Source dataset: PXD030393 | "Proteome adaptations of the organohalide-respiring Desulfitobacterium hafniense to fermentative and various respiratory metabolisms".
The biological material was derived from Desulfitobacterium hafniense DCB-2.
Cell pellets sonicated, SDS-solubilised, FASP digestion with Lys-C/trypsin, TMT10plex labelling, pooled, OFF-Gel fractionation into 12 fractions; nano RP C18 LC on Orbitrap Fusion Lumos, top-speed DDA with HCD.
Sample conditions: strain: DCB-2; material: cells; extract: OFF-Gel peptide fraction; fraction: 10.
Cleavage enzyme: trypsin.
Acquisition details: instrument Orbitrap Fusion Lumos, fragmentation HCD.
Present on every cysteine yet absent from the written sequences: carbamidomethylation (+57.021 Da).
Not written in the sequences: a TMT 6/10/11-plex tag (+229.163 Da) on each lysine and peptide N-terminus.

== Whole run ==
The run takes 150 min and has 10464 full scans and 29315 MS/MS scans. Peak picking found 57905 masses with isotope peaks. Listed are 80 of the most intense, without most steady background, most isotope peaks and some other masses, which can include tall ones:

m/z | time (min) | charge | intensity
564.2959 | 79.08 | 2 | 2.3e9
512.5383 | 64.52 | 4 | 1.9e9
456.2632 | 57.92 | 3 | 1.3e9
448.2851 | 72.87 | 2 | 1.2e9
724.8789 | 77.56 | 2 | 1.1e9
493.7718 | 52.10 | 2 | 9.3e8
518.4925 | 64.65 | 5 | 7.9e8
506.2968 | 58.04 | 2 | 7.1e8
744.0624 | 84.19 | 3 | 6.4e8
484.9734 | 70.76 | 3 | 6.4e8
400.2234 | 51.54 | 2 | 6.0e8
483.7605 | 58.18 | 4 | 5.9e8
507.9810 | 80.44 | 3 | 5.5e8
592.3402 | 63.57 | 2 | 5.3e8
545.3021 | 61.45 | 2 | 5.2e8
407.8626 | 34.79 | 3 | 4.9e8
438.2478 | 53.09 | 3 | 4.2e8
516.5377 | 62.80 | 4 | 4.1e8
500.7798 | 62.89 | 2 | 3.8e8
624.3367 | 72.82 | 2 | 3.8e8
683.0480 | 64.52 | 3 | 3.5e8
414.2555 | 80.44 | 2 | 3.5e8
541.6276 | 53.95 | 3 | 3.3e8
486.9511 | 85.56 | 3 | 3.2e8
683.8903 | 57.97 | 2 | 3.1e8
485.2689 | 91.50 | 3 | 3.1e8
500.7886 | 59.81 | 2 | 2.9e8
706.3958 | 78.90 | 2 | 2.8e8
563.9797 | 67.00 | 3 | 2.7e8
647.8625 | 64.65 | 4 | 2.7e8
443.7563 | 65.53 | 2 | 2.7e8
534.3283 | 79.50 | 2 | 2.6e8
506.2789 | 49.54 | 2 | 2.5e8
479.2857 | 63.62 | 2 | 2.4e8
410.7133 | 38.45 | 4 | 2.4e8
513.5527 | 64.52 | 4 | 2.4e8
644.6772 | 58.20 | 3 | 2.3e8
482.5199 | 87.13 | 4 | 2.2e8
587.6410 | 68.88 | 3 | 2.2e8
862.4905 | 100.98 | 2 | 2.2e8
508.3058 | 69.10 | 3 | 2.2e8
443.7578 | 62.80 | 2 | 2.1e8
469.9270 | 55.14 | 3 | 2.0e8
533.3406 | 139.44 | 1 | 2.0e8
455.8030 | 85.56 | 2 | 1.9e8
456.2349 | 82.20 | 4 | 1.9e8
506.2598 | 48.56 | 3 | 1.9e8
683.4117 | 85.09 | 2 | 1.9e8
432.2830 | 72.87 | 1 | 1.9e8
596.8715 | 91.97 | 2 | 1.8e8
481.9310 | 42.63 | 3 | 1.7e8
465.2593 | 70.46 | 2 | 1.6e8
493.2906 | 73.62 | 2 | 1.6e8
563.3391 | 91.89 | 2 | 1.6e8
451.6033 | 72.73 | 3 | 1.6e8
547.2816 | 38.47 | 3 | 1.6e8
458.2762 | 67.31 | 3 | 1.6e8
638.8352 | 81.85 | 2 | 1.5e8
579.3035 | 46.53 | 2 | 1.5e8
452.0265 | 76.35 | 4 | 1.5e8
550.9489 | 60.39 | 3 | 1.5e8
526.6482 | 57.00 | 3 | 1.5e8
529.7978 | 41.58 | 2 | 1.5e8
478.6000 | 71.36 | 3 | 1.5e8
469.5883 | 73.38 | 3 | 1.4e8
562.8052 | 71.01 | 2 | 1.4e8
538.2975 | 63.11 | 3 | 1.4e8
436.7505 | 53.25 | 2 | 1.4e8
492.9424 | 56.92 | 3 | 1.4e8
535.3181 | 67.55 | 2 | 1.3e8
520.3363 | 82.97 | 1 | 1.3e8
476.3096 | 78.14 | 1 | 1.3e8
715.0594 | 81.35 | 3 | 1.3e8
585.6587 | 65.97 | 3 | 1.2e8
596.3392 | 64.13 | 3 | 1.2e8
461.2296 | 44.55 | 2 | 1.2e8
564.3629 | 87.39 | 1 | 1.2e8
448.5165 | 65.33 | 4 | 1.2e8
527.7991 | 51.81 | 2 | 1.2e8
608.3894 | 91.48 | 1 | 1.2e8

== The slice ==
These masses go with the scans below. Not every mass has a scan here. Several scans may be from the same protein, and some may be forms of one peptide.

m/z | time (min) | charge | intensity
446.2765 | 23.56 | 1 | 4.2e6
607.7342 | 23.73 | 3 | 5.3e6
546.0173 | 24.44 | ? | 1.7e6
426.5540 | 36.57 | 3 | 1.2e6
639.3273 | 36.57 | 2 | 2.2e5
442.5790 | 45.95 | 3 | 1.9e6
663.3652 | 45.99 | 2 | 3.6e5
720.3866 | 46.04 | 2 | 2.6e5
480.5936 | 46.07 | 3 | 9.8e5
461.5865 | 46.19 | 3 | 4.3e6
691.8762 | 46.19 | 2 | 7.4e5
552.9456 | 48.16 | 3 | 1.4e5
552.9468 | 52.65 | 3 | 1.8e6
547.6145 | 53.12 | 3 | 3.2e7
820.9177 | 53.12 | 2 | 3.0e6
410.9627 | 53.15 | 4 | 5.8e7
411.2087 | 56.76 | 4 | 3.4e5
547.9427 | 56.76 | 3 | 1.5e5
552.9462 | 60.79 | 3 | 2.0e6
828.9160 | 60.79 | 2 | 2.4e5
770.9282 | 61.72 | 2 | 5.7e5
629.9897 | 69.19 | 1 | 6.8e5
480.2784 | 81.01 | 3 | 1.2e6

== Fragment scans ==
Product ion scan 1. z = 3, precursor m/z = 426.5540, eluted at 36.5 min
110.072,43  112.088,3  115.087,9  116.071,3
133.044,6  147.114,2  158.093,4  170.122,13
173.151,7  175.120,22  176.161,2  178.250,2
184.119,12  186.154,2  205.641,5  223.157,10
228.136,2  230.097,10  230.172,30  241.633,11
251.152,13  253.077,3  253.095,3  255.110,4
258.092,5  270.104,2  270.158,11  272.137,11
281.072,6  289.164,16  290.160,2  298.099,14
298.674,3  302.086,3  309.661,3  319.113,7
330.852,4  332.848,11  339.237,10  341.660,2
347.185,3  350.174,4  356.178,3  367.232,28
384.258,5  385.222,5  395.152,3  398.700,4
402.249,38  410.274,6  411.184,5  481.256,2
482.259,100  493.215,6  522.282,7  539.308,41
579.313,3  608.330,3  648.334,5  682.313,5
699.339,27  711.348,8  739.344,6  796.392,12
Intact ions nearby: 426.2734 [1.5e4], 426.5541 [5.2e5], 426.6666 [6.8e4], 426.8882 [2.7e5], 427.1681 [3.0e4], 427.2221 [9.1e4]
Proposed sequence: HDPCHLNR
Conf.: confident, 99%
From: Glycolate oxidase iron-sulfur subunit (Dhaf_4517, B8FWM0)
Assignments: 110.072 (immonium H), 112.088 (immonium R-NH3), 133.044 (immonium C(cam)), 158.093 (y1-NH3+), 175.120 (y1+), 184.119 (b1++), 223.157 (internal HL-CO), 228.136 (internal LN), 230.097 (internal PC-CO), 230.172 (whole tag), 241.633 (b2++), 251.152 (internal HL), 258.092 (internal PC), 270.104 (internal CH-CO), 270.158 (y4++), 272.137 (y2-NH3+), 289.164 (y2+), 290.160 (b3++), 298.099 (internal CH), 339.237 (a1+), 341.660 (y5-NH3++), 350.174 (y5++), 367.232 (b1+), 385.222 (y3-NH3+), 395.152 (internal PCH), 398.700 (y6++), 402.249 (y3+), 411.184 (internal CHL), 482.259 (b2+), 522.282 (y4-NH3+), 539.308 (y4+), 579.313 (b3+), 682.313 (y5-NH3+), 699.339 (y5+), 711.348 (a4+), 739.344 (b4+), 796.392 (y6+)

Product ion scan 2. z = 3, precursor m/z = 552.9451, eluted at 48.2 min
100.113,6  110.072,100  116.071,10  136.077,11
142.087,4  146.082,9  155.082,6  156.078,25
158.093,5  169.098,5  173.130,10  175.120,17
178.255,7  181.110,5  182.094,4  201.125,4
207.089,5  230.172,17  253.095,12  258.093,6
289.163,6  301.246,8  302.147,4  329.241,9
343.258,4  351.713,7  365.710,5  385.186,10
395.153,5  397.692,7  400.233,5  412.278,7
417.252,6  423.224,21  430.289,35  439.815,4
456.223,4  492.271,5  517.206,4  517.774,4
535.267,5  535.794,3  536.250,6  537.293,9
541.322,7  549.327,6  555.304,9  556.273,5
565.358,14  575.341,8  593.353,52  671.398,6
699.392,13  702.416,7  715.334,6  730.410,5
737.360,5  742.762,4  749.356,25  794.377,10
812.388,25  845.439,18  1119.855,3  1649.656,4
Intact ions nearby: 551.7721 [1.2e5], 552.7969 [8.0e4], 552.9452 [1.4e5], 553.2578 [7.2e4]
Proposed sequence: VTYHDPCH(+15.99)LNR
Conf.: likely, 70%
From: Glycolate oxidase iron-sulfur subunit (Dhaf_4517, B8FWM0), if the peptide is right
Assignments: 110.072 (immonium H), 136.077 (immonium Y), 158.093 (y1-NH3+), 175.120 (y1+), 230.172 (whole tag), 253.095 (internal HD), 258.093 (internal PC), 289.163 (y2+), 301.246 (a1+), 329.241 (b1+), 365.710 (b4++), 412.278 (b2-H2O+), 423.224 (b5++), 430.289 (b2+), 517.206 (internal TYHD), 537.293 (y4-H2O+), 555.304 (y4+), 565.358 (a3+), 575.341 (b3-H2O+), 593.353 (b3+), 702.416 (a4+), 715.334 (y5+), 730.410 (b4+), 812.388 (y6+), 845.439 (b5+)

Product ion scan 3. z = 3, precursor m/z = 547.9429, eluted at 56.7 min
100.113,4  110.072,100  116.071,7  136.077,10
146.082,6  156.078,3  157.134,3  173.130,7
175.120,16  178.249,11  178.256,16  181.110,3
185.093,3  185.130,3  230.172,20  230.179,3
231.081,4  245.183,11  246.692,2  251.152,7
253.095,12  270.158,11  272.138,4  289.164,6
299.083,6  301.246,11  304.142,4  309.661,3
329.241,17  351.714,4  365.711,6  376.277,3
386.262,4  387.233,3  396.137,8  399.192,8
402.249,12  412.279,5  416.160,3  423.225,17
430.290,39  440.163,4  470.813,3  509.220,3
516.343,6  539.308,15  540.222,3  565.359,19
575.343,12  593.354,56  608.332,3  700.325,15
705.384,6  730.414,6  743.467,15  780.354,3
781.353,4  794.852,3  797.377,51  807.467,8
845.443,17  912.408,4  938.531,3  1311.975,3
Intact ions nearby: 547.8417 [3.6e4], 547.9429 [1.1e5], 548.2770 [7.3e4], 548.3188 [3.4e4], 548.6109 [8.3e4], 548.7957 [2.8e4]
Proposed sequence: no confident match

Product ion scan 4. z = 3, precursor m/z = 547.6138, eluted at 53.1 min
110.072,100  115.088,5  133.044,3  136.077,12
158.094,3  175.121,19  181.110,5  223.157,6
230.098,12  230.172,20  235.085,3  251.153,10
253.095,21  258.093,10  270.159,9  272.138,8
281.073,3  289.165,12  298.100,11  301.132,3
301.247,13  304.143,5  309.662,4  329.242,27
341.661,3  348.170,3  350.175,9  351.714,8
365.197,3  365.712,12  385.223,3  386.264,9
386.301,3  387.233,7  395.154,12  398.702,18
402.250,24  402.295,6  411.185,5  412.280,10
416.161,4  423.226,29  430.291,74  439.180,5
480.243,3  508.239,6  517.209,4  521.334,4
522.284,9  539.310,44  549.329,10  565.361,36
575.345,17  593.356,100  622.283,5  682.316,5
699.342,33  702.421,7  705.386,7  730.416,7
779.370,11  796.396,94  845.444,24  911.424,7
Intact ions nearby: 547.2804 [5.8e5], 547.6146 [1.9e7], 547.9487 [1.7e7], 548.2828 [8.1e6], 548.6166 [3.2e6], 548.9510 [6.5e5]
Relative to scan 1, the neutral mass is about 363.18 Da heavier. Shared peaks include scan 1's y2+, y3+, y4+, y4++, y5+, y5++, y6+ and y6++. Moved by the same mass, divided by the ion's charge: scan 1's b1+ to 730.416 (b4+ here), b1++ to 365.712 (b4++ here), b2+ to 845.444 (b5+ here), b2++ to 423.226 (b5++ here).
Proposed sequence: VTYHDPCHLNR
Conf.: confident, 99%
From: Glycolate oxidase iron-sulfur subunit (Dhaf_4517, B8FWM0)
Assignments: 110.072 (immonium H), 133.044 (immonium C(cam)), 136.077 (immonium Y), 158.094 (y1-NH3+), 175.121 (y1+), 223.157 (internal HL-CO), 230.098 (internal PC-CO), 230.172 (whole tag), 251.153 (internal HL), 253.095 (internal HD), 258.093 (internal PC), 270.159 (y4++), 272.138 (y2-NH3+), 289.165 (y2+), 298.100 (internal CH), 301.132 (internal YH), 301.247 (a1+), 329.242 (b1+), 341.661 (y5-NH3++), 350.175 (y5++), 365.197 (internal HLN), 365.712 (b4++), 385.223 (y3-NH3+), 395.154 (internal PCH), 398.702 (y6++), 402.250 (y3+), 402.295 (a2+), 411.185 (internal CHL), 412.280 (b2-H2O+), 416.161 (internal YHD), 423.226 (b5++), 430.291 (b2+), 508.239 (internal PCHL), 517.209 (internal TYHD), 522.284 (y4-NH3+), 539.310 (y4+), 565.361 (a3+), 575.345 (b3-H2O+), 593.356 (b3+), 622.283 (internal PCHLN), 682.316 (y5-NH3+), 699.342 (y5+), 702.421 (a4+), 730.416 (b4+), 779.370 (y6-NH3+), 796.396 (y6+), 845.444 (b5+), 911.424 (y7+)

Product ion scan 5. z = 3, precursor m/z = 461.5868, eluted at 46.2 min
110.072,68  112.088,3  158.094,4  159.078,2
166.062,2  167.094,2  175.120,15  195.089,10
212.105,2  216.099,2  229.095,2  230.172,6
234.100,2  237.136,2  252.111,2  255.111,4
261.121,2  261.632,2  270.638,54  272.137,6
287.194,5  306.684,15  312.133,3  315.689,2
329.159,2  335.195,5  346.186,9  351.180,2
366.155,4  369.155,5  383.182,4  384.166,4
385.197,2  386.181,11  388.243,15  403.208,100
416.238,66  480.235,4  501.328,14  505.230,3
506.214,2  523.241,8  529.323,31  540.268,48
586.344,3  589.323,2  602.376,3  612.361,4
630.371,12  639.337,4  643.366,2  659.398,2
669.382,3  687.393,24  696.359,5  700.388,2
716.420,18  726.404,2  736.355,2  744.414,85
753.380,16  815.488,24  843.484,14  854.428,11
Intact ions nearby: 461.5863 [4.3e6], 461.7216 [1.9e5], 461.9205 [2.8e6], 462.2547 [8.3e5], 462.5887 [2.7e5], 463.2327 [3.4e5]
Proposed sequence: GEITGGVHGGNR
Conf.: confident, 99%
From: Urocanate reductase (Dhaf_4309, B8FUP4)
Assignments: 110.072 (immonium H), 112.088 (immonium R-NH3), 158.094 (y1-NH3+), 159.078 (internal TG), 167.094 (internal HG-CO), 175.120 (y1+), 195.089 (internal HG), 216.099 (internal TGG), 229.095 (internal GGN), 230.172 (whole tag), 237.136 (internal VH), 252.111 (internal HGG), 270.638 (y5++), 272.137 (y2-NH3+), 287.194 (b1+), 329.159 (y3-NH3+), 346.186 (y3+), 351.180 (internal GGVH), 366.155 (internal HGGN), 385.197 (y4-H2O+), 386.181 (y4-NH3+), 388.243 (a2+), 403.208 (y4+), 416.238 (b2+), 501.328 (a3+), 523.241 (y5-NH3+), 529.323 (b3+), 540.268 (y5+), 602.376 (a4+), 612.361 (b4-H2O+), 630.371 (b4+), 639.337 (y6+), 659.398 (a5+), 669.382 (b5-H2O+), 687.393 (b5+), 696.359 (y7+), 716.420 (a6+), 726.404 (b6-H2O+), 736.355 (y8-NH3+), 744.414 (b6+), 753.380 (y8+), 815.488 (a7+), 843.484 (b7+), 854.428 (y9+)

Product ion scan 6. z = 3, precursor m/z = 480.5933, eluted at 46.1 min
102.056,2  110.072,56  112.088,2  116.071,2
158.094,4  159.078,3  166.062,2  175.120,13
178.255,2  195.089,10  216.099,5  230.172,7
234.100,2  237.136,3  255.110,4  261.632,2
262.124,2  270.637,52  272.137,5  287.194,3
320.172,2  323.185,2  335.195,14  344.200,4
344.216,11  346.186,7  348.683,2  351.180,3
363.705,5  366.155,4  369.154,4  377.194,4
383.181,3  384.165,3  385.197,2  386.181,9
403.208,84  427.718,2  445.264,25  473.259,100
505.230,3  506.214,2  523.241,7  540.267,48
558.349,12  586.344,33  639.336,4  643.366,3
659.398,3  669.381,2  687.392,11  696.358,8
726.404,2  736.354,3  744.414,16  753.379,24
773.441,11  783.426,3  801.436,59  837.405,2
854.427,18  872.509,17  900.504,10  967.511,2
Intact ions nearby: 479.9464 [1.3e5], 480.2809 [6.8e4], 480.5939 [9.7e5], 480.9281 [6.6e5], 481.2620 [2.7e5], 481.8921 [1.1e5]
Compared with scan 5, this peptide measures about 57.02 Da heavier. Recurring here: that scan's y3+, y4+, y5+, y5++, y6+, y7+, y8+ and y9+. Moved by the same mass: that scan's b2+ to 473.259 (b3+ here), b3+ to 586.344 (b4+ here), b4+ to 687.392 (b5+ here), b5+ to 744.414 (b6+ here), b6+ to 801.436 (b7+ here).
Proposed sequence: GGEITGGVHGGNR
Conf.: confident, 99%
From: Urocanate reductase (Dhaf_4309, B8FUP4)
Assignments: 102.056 (immonium E), 110.072 (immonium H), 112.088 (immonium R-NH3), 158.094 (y1-NH3+), 159.078 (internal TG), 175.120 (y1+), 195.089 (internal HG), 216.099 (internal TGG), 230.172 (whole tag), 237.136 (internal VH), 262.124 (y5-NH3++), 270.637 (y5++), 272.137 (y2-NH3+), 287.194 (b1+), 320.172 (y6++), 344.216 (b2+), 346.186 (y3+), 348.683 (y7++), 351.180 (internal GGVH), 366.155 (internal HGGN), 377.194 (y8++), 385.197 (y4-H2O+), 386.181 (y4-NH3+), 403.208 (y4+), 427.718 (y9++), 445.264 (a3+), 473.259 (b3+), 523.241 (y5-NH3+), 540.267 (y5+), 558.349 (a4+), 586.344 (b4+), 639.336 (y6+), 659.398 (a5+), 669.381 (b5-H2O+), 687.392 (b5+), 696.358 (y7+), 726.404 (b6-H2O+), 736.354 (y8-NH3+), 744.414 (b6+), 753.379 (y8+), 773.441 (a7+), 783.426 (b7-H2O+), 801.436 (b7+), 837.405 (y9-NH3+), 854.427 (y9+), 872.509 (a8+), 900.504 (b8+), 967.511 (y10+)

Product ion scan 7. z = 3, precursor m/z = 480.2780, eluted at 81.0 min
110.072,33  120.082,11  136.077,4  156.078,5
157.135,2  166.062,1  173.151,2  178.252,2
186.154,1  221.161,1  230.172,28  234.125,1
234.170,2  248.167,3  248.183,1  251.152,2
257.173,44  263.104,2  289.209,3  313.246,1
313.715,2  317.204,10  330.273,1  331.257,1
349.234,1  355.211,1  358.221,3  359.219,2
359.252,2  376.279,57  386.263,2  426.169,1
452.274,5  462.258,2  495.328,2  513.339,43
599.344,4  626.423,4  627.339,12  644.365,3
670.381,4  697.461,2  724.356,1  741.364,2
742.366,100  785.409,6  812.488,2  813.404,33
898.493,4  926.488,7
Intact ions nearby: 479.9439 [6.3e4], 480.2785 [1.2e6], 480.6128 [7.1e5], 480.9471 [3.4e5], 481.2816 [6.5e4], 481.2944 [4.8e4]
Proposed sequence: SYFDALHK
Conf.: confident, 99%
From: Fumarate reductase/succinate dehydrogenase flavoprotein domain protein (Dhaf_0462, B8G206)
Assignments: 110.072 (immonium H), 120.082 (immonium F), 136.077 (immonium Y), 230.172 (whole tag), 251.152 (internal LH), 257.173 (y2++), 263.104 (internal FD), 289.209 (a1+), 313.715 (y3++), 317.204 (b1+), 349.234 (y4++), 359.252 (y1-NH3+), 376.279 (y1+), 426.169 (internal YFD), 452.274 (a2+), 462.258 (b2-H2O+), 495.328 (y2-H2O+), 513.339 (y2+), 599.344 (a3+), 626.423 (y3+), 627.339 (b3+), 697.461 (y4+), 724.356 (b4-H2O+), 742.366 (b4+), 785.409 (a5+), 812.488 (y5+), 813.404 (b5+), 898.493 (a6+), 926.488 (b6+)

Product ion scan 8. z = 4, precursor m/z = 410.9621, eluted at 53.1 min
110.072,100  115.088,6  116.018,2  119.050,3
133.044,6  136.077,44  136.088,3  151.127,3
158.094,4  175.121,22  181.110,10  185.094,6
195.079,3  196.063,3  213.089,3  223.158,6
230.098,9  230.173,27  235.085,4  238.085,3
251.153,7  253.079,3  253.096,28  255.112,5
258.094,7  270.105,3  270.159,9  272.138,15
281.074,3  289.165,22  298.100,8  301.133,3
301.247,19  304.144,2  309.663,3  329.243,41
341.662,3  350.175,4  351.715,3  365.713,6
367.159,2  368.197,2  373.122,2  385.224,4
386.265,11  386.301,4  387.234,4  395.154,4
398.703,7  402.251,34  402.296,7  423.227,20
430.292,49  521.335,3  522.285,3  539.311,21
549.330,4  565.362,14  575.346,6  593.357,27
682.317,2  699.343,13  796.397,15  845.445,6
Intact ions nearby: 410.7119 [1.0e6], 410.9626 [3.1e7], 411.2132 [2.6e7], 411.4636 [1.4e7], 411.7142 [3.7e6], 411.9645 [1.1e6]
Same neutral mass as scan 4, at another charge and at about the same time. Shared peaks include that scan's y2+, y3+, y4+, y4++, y5+, y5++, y6+ and y6++.
Proposed sequence: VTYHDPCHLNR
Conf.: confident, 99%
From: Glycolate oxidase iron-sulfur subunit (Dhaf_4517, B8FWM0)
Assignments: 110.072 (immonium H), 133.044 (immonium C(cam)), 136.077 (immonium Y), 158.094 (y1-NH3+), 175.121 (y1+), 185.094 (internal DP-CO), 213.089 (internal DP), 223.158 (internal HL-CO), 230.098 (internal PC-CO), 230.173 (whole tag), 251.153 (internal HL), 253.096 (internal HD), 258.094 (internal PC), 270.105 (internal CH-CO), 270.159 (y4++), 272.138 (y2-NH3+), 289.165 (y2+), 298.100 (internal CH), 301.133 (internal YH), 301.247 (a1+), 329.243 (b1+), 341.662 (y5-NH3++), 350.175 (y5++), 365.713 (b4++), 373.122 (internal DPC), 385.224 (y3-NH3+), 395.154 (internal PCH), 398.703 (y6++), 402.251 (y3+), 402.296 (a2+), 423.227 (b5++), 430.292 (b2+), 522.285 (y4-NH3+), 539.311 (y4+), 565.362 (a3+), 575.346 (b3-H2O+), 593.357 (b3+), 682.317 (y5-NH3+), 699.343 (y5+), 796.397 (y6+), 845.445 (b5+)

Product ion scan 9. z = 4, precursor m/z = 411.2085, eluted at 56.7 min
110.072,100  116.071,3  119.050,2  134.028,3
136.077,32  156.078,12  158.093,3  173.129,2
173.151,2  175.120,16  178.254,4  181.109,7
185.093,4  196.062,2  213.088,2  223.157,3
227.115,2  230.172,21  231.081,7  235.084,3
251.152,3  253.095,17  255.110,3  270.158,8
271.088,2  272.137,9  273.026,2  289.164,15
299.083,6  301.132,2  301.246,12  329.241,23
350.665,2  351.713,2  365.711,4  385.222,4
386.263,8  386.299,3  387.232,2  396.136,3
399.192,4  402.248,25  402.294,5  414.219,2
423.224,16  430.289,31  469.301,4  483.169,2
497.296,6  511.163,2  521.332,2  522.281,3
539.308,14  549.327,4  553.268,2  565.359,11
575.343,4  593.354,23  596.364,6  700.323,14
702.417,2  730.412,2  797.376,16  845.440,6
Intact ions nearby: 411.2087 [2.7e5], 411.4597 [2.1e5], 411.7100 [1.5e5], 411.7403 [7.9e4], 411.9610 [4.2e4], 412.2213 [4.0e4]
Proposed sequence: none found

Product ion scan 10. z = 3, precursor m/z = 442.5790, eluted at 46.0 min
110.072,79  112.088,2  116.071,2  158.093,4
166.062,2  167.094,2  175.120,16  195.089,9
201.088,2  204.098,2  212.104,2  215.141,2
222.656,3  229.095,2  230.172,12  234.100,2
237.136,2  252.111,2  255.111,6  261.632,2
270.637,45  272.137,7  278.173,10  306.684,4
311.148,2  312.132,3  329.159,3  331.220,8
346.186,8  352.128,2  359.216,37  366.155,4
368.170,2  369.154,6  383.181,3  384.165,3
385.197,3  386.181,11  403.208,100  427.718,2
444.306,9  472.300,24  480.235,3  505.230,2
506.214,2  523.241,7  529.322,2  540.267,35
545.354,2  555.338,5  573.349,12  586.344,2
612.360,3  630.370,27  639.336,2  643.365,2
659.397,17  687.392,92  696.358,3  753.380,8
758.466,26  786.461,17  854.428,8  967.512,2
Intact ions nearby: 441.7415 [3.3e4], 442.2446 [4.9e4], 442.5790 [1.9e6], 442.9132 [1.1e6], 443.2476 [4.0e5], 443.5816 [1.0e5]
Compared with scan 5, the neutral mass is about 57.02 Da lighter. Recurring here: scan 5's y3+, y4+, y5+, y5++, y6+, y7+, y8+ and y9+. Moved by the same mass: scan 5's b2+ to 359.216 (b1+ here), b3+ to 472.300 (b2+ here), b4+ to 573.349 (b3+ here), b5+ to 630.370 (b4+ here), b6+ to 687.392 (b5+ here).
Proposed sequence: EITGGVHGGNR
Conf.: confident, 99%
From: Urocanate reductase (Dhaf_4309, B8FUP4)
Assignments: 110.072 (immonium H), 112.088 (immonium R-NH3), 158.093 (y1-NH3+), 167.094 (internal HG-CO), 175.120 (y1+), 195.089 (internal HG), 215.141 (internal IT), 229.095 (internal GGN), 230.172 (whole tag), 237.136 (internal VH), 252.111 (internal HGG), 270.637 (y5++), 272.137 (y2-NH3+), 329.159 (y3-NH3+), 331.220 (a1+), 346.186 (y3+), 359.216 (b1+), 366.155 (internal HGGN), 385.197 (y4-H2O+), 386.181 (y4-NH3+), 403.208 (y4+), 427.718 (y9++), 444.306 (a2+), 472.300 (b2+), 523.241 (y5-NH3+), 540.267 (y5+), 545.354 (a3+), 555.338 (b3-H2O+), 573.349 (b3+), 612.360 (b4-H2O+), 630.370 (b4+), 639.336 (y6+), 659.397 (a5+), 687.392 (b5+), 696.358 (y7+), 753.380 (y8+), 758.466 (a6+), 786.461 (b6+), 854.428 (y9+), 967.512 (y10+)

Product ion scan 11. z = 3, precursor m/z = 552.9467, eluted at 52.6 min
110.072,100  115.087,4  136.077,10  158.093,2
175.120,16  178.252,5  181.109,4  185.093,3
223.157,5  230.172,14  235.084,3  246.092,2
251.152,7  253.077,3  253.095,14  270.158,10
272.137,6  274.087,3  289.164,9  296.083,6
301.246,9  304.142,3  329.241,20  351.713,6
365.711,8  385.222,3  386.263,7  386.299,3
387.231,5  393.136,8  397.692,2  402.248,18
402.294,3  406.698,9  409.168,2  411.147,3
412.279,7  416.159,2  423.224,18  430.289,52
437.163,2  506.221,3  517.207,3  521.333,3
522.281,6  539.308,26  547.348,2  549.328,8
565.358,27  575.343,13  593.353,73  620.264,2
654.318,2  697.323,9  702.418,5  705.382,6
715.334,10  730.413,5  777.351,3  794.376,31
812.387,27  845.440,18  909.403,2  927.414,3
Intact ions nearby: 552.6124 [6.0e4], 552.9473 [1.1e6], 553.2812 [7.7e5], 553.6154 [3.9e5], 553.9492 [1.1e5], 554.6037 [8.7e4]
Against scan 4, the neutral mass is about 16.00 Da heavier. Shared peaks include scan 4's b4++, b5+, b5++, y1+, y2+, y3+, y4+ and y4++. Moved by the same mass, divided by the ion's charge: scan 4's y6+ to 812.387, y6++ to 406.698, y7+ to 927.414.
Proposed sequence: VTYHDP(+15.99)CHLNR
Conf.: likely, 70%
From: Glycolate oxidase iron-sulfur subunit (Dhaf_4517, B8FWM0), if the peptide is right
Assignments: 110.072 (immonium H), 136.077 (immonium Y), 158.093 (y1-NH3+), 175.120 (y1+), 223.157 (internal HL-CO), 230.172 (whole tag), 246.092 (internal P(+15.99)C-CO), 251.152 (internal HL), 253.095 (internal HD), 270.158 (y4++), 272.137 (y2-NH3+), 274.087 (internal P(+15.99)C), 289.164 (y2+), 301.246 (a1+), 329.241 (b1+), 365.711 (b4++), 385.222 (y3-NH3+), 402.248 (y3+), 402.294 (a2+), 406.698 (y6++), 411.147 (internal P(+15.99)CH), 412.279 (b2-H2O+), 416.159 (internal YHD), 423.224 (b5++), 430.289 (b2+), 517.207 (internal TYHD), 522.281 (y4-NH3+), 539.308 (y4+), 565.358 (a3+), 575.343 (b3-H2O+), 593.353 (b3+), 702.418 (a4+), 730.413 (b4+), 812.387 (y6+), 845.440 (b5+), 909.403 (y7-H2O+), 927.414 (y7+)

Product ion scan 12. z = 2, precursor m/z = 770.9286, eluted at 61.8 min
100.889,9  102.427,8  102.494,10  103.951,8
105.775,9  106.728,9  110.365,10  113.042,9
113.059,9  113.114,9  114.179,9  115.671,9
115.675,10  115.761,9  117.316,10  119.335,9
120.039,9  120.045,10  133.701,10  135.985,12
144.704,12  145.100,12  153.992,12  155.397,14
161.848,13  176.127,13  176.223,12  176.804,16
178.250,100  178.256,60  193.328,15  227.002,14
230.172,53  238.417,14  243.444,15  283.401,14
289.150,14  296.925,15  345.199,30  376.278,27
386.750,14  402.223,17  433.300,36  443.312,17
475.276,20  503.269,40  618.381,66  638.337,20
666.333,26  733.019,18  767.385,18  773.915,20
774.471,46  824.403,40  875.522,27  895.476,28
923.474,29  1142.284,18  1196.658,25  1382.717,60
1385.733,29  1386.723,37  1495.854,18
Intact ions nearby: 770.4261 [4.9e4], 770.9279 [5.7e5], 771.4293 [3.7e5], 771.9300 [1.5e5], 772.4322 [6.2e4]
Proposed sequence: DGTYTGVGQGK
Conf.: confident, 99%
From: Urocanate reductase (Dhaf_4309, B8FUP4)
Assignments: 230.172 (whole tag), 345.199 (b1+), 376.278 (y1+), 402.223 (b2+), 433.300 (y2+), 475.276 (a3+), 503.269 (b3+), 618.381 (y4+), 638.337 (a4+), 666.333 (b4+), 767.385 (b5+), 774.471 (y6+), 824.403 (b6+), 875.522 (y7+), 895.476 (a7+), 923.474 (b7+), 1196.658 (y10+)

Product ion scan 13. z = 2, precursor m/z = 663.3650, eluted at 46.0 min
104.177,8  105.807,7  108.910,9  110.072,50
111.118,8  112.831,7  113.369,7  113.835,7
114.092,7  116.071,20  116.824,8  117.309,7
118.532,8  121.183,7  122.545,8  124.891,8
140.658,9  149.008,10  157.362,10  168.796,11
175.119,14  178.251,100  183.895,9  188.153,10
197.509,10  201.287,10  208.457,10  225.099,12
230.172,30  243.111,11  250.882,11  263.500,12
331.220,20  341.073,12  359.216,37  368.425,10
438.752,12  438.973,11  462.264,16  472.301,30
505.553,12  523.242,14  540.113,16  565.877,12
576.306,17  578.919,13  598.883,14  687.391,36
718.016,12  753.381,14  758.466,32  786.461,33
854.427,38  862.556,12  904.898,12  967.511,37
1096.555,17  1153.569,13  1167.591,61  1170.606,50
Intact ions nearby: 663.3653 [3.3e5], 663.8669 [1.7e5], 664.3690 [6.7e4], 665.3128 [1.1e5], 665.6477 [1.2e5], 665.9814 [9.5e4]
Same neutral mass as scan 10, in a different charge state and at about the same time. Recurring here: scan 10's b1+, b2+, b5+, b6+, y1+, y8+, y9+ and y10+.
Proposed sequence: EITGGVHGGNR
Conf.: confident, 99%
From: Urocanate reductase (Dhaf_4309, B8FUP4)
Assignments: 110.072 (immonium H), 175.119 (y1+), 230.172 (whole tag), 331.220 (a1+), 359.216 (b1+), 462.264 (b7++), 472.301 (b2+), 523.242 (y5-NH3+), 576.306 (b10++), 687.391 (b5+), 753.381 (y8+), 758.466 (a6+), 786.461 (b6+), 854.427 (y9+), 967.511 (y10+)

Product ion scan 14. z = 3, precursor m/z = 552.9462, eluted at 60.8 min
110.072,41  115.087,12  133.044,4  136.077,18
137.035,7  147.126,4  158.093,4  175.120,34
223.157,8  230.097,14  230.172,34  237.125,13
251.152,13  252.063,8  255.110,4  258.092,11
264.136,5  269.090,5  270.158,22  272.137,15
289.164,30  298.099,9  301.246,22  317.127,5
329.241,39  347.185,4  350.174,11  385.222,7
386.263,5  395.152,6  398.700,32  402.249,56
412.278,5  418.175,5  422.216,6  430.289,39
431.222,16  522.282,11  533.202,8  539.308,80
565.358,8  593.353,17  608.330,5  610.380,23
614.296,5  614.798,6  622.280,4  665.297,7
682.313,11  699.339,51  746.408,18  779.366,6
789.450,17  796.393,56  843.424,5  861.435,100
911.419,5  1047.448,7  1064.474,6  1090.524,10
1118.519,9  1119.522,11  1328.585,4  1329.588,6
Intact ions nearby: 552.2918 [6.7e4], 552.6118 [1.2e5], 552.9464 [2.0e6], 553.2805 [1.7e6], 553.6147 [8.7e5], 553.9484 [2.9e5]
Relative to scan 4, the neutral mass is about 16.00 Da heavier. The peaks in common include that scan's y3+, y4+, y4++, y5+, y5++, y6+, y6++ and y7+. Moved by the same mass, divided by the ion's charge: scan 4's b4+ to 746.408, b5+ to 861.435, b5++ to 431.222.
Proposed sequence: VTYH(+15.99)DPCHLNR
Conf.: probable, 90%
From: Glycolate oxidase iron-sulfur subunit (Dhaf_4517, B8FWM0)
Assignments: 110.072 (immonium H), 133.044 (immonium C(cam)), 136.077 (immonium Y), 158.093 (y1-NH3+), 175.120 (y1+), 223.157 (internal HL-CO), 230.097 (internal PC-CO), 230.172 (whole tag), 251.152 (internal HL), 258.092 (internal PC), 269.090 (internal H(+15.99)D), 270.158 (y4++), 272.137 (y2-NH3+), 289.164 (y2+), 298.099 (internal CH), 301.246 (a1+), 317.127 (internal YH(+15.99)), 329.241 (b1+), 350.174 (y5++), 385.222 (y3-NH3+), 395.152 (internal PCH), 398.700 (y6++), 402.249 (y3+), 412.278 (b2-H2O+), 418.175 (internal TYH(+15.99)), 422.216 (b5-H2O++), 430.289 (b2+), 431.222 (b5++), 522.282 (y4-NH3+), 533.202 (internal TYH(+15.99)D), 539.308 (y4+), 565.358 (a3+), 593.353 (b3+), 622.280 (internal PCHLN), 682.313 (y5-NH3+), 699.339 (y5+), 746.408 (b4+), 779.366 (y6-NH3+), 796.393 (y6+), 843.424 (b5-H2O+), 861.435 (b5+), 911.419 (y7+), 1047.448 (y8-NH3+), 1064.474 (y8+), 1090.524 (a7+), 1118.519 (b7+), 1119.522 (b7+ iso1), 1328.585 (y10+), 1329.588 (y10+ iso1)

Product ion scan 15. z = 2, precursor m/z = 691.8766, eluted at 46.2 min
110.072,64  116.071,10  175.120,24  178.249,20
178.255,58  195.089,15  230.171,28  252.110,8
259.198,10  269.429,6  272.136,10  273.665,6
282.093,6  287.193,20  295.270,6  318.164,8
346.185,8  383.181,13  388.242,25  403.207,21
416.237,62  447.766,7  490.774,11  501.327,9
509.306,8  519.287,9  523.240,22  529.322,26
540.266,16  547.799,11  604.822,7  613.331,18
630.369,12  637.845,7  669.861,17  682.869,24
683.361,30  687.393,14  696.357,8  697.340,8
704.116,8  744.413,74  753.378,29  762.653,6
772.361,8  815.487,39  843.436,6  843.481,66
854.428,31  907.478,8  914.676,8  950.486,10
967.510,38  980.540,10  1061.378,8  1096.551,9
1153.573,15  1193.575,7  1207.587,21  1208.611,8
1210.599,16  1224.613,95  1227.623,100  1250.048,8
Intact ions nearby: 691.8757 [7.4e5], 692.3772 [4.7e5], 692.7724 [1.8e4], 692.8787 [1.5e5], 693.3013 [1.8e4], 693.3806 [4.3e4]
Same neutral mass as scan 5, in a different charge state and at about the same time. The peaks in common include that scan's b7+, y1+, y3+, y4+, y5+, y7+, y8+ and y9+.
Proposed sequence: GEITGGVHGGNR
Conf.: confident, 99%
From: Urocanate reductase (Dhaf_4309, B8FUP4)
Assignments: 110.072 (immonium H), 175.120 (y1+), 195.089 (internal HG), 230.171 (whole tag), 252.110 (internal HGG), 259.198 (a1+), 272.136 (y2-NH3+), 287.193 (b1+), 346.185 (y3+), 388.242 (a2+), 403.207 (y4+), 416.237 (b2+), 490.774 (b8++), 501.327 (a3+), 519.287 (b9++), 523.240 (y5-NH3+), 529.322 (b3+), 540.266 (y5+), 547.799 (b10++), 604.822 (b11++), 630.369 (b4+), 682.869 (prec-H2O++), 683.361 (prec-NH3++), 687.393 (b5+), 696.357 (y7+), 744.413 (b6+), 753.378 (y8+), 815.487 (a7+), 843.481 (b7+), 854.428 (y9+), 950.486 (y10-NH3+), 967.510 (y10+), 980.540 (b8+), 1096.551 (y11+)

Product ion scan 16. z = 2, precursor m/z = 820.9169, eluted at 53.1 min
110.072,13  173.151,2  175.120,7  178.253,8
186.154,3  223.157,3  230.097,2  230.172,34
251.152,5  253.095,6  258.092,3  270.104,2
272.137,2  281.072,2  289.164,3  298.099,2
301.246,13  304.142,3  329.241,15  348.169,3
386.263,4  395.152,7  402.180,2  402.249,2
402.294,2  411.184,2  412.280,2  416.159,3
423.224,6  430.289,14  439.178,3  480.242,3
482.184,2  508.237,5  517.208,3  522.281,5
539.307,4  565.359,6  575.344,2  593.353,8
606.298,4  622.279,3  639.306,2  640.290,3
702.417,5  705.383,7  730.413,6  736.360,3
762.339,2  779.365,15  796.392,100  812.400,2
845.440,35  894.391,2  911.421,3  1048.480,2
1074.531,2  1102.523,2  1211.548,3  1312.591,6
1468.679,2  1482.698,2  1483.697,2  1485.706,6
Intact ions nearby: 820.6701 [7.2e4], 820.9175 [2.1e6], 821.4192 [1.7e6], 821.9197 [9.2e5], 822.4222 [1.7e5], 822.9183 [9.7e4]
The same neutral mass as scan 8, in a different charge state and at about the same time. Shared peaks include that scan's b3+, b5+, b5++, y1+, y2+, y3+, y4+ and y6+.
Proposed sequence: VTYHDPCHLNR
Conf.: confident, 99%
From: Glycolate oxidase iron-sulfur subunit (Dhaf_4517, B8FWM0)
Assignments: 110.072 (immonium H), 175.120 (y1+), 223.157 (internal HL-CO), 230.097 (internal PC-CO), 230.172 (whole tag), 251.152 (internal HL), 253.095 (internal HD), 258.092 (internal PC), 270.104 (internal CH-CO), 272.137 (y2-NH3+), 289.164 (y2+), 298.099 (internal CH), 301.246 (a1+), 329.241 (b1+), 395.152 (internal PCH), 402.180 (internal TYH), 402.249 (y3+), 402.294 (a2+), 411.184 (internal CHL), 412.280 (b2-H2O+), 416.159 (internal YHD), 423.224 (b5++), 430.289 (b2+), 508.237 (internal PCHL), 517.208 (internal TYHD), 522.281 (y4-NH3+), 539.307 (y4+), 565.359 (a3+), 575.344 (b3-H2O+), 593.353 (b3+), 622.279 (internal PCHLN), 702.417 (a4+), 730.413 (b4+), 779.365 (y6-NH3+), 796.392 (y6+), 812.400 (prec-NH3++), 845.440 (b5+), 894.391 (y7-NH3+), 911.421 (y7+), 1048.480 (y8+), 1074.531 (a7+), 1102.523 (b7+), 1211.548 (y9+), 1312.591 (y10+)

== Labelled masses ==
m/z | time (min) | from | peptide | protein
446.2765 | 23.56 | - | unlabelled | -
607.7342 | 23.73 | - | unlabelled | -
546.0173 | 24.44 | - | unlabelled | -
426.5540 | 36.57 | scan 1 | HDPCHLNR | Glycolate oxidase iron-sulfur subunit (B8FWM0)
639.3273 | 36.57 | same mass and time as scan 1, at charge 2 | HDPCHLNR | Glycolate oxidase iron-sulfur subunit (B8FWM0)
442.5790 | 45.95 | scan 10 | EITGGVHGGNR | Urocanate reductase (B8FUP4)
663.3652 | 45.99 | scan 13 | EITGGVHGGNR | Urocanate reductase (B8FUP4)
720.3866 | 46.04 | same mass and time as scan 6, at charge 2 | GGEITGGVHGGNR | Urocanate reductase (B8FUP4)
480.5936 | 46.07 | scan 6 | GGEITGGVHGGNR | Urocanate reductase (B8FUP4)
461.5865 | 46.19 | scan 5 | GEITGGVHGGNR | Urocanate reductase (B8FUP4)
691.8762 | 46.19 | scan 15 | GEITGGVHGGNR | Urocanate reductase (B8FUP4)
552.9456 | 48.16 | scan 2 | VTYHDPCH(+15.99)LNR (uncertain) | Glycolate oxidase iron-sulfur subunit (B8FWM0), if the peptide is right
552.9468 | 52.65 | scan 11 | VTYHDP(+15.99)CHLNR (uncertain) | Glycolate oxidase iron-sulfur subunit (B8FWM0), if the peptide is right
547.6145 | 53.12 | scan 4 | VTYHDPCHLNR | Glycolate oxidase iron-sulfur subunit (B8FWM0)
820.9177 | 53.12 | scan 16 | VTYHDPCHLNR | Glycolate oxidase iron-sulfur subunit (B8FWM0)
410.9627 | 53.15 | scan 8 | VTYHDPCHLNR | Glycolate oxidase iron-sulfur subunit (B8FWM0)
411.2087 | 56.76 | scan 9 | unlabelled | -
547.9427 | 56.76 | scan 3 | unlabelled | -
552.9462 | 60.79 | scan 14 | VTYH(+15.99)DPCHLNR | Glycolate oxidase iron-sulfur subunit (B8FWM0)
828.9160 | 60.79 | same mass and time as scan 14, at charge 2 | VTYH(+15.99)DPCHLNR | Glycolate oxidase iron-sulfur subunit (B8FWM0)
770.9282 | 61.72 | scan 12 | DGTYTGVGQGK | Urocanate reductase (B8FUP4)
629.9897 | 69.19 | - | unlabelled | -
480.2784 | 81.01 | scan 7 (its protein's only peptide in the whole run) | SYFDALHK | Fumarate reductase/succinate dehydrogenase flavoprotein domain protein (B8G206) (rests on one peptide)

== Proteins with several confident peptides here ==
- Scans 1, 4, 8, 14 and 16: 2 peptides of Glycolate oxidase iron-sulfur subunit (Dhaf_4517, B8FWM0). These scans cover residues 314-324 of its 434 residues. Scans 2 and 11 may belong here too.
- Scans 5, 6, 10, 12, 13 and 15: 4 peptides of Urocanate reductase (Dhaf_4309, B8FUP4). These scans cover residues 448-460 and 514-524 of its 598 residues.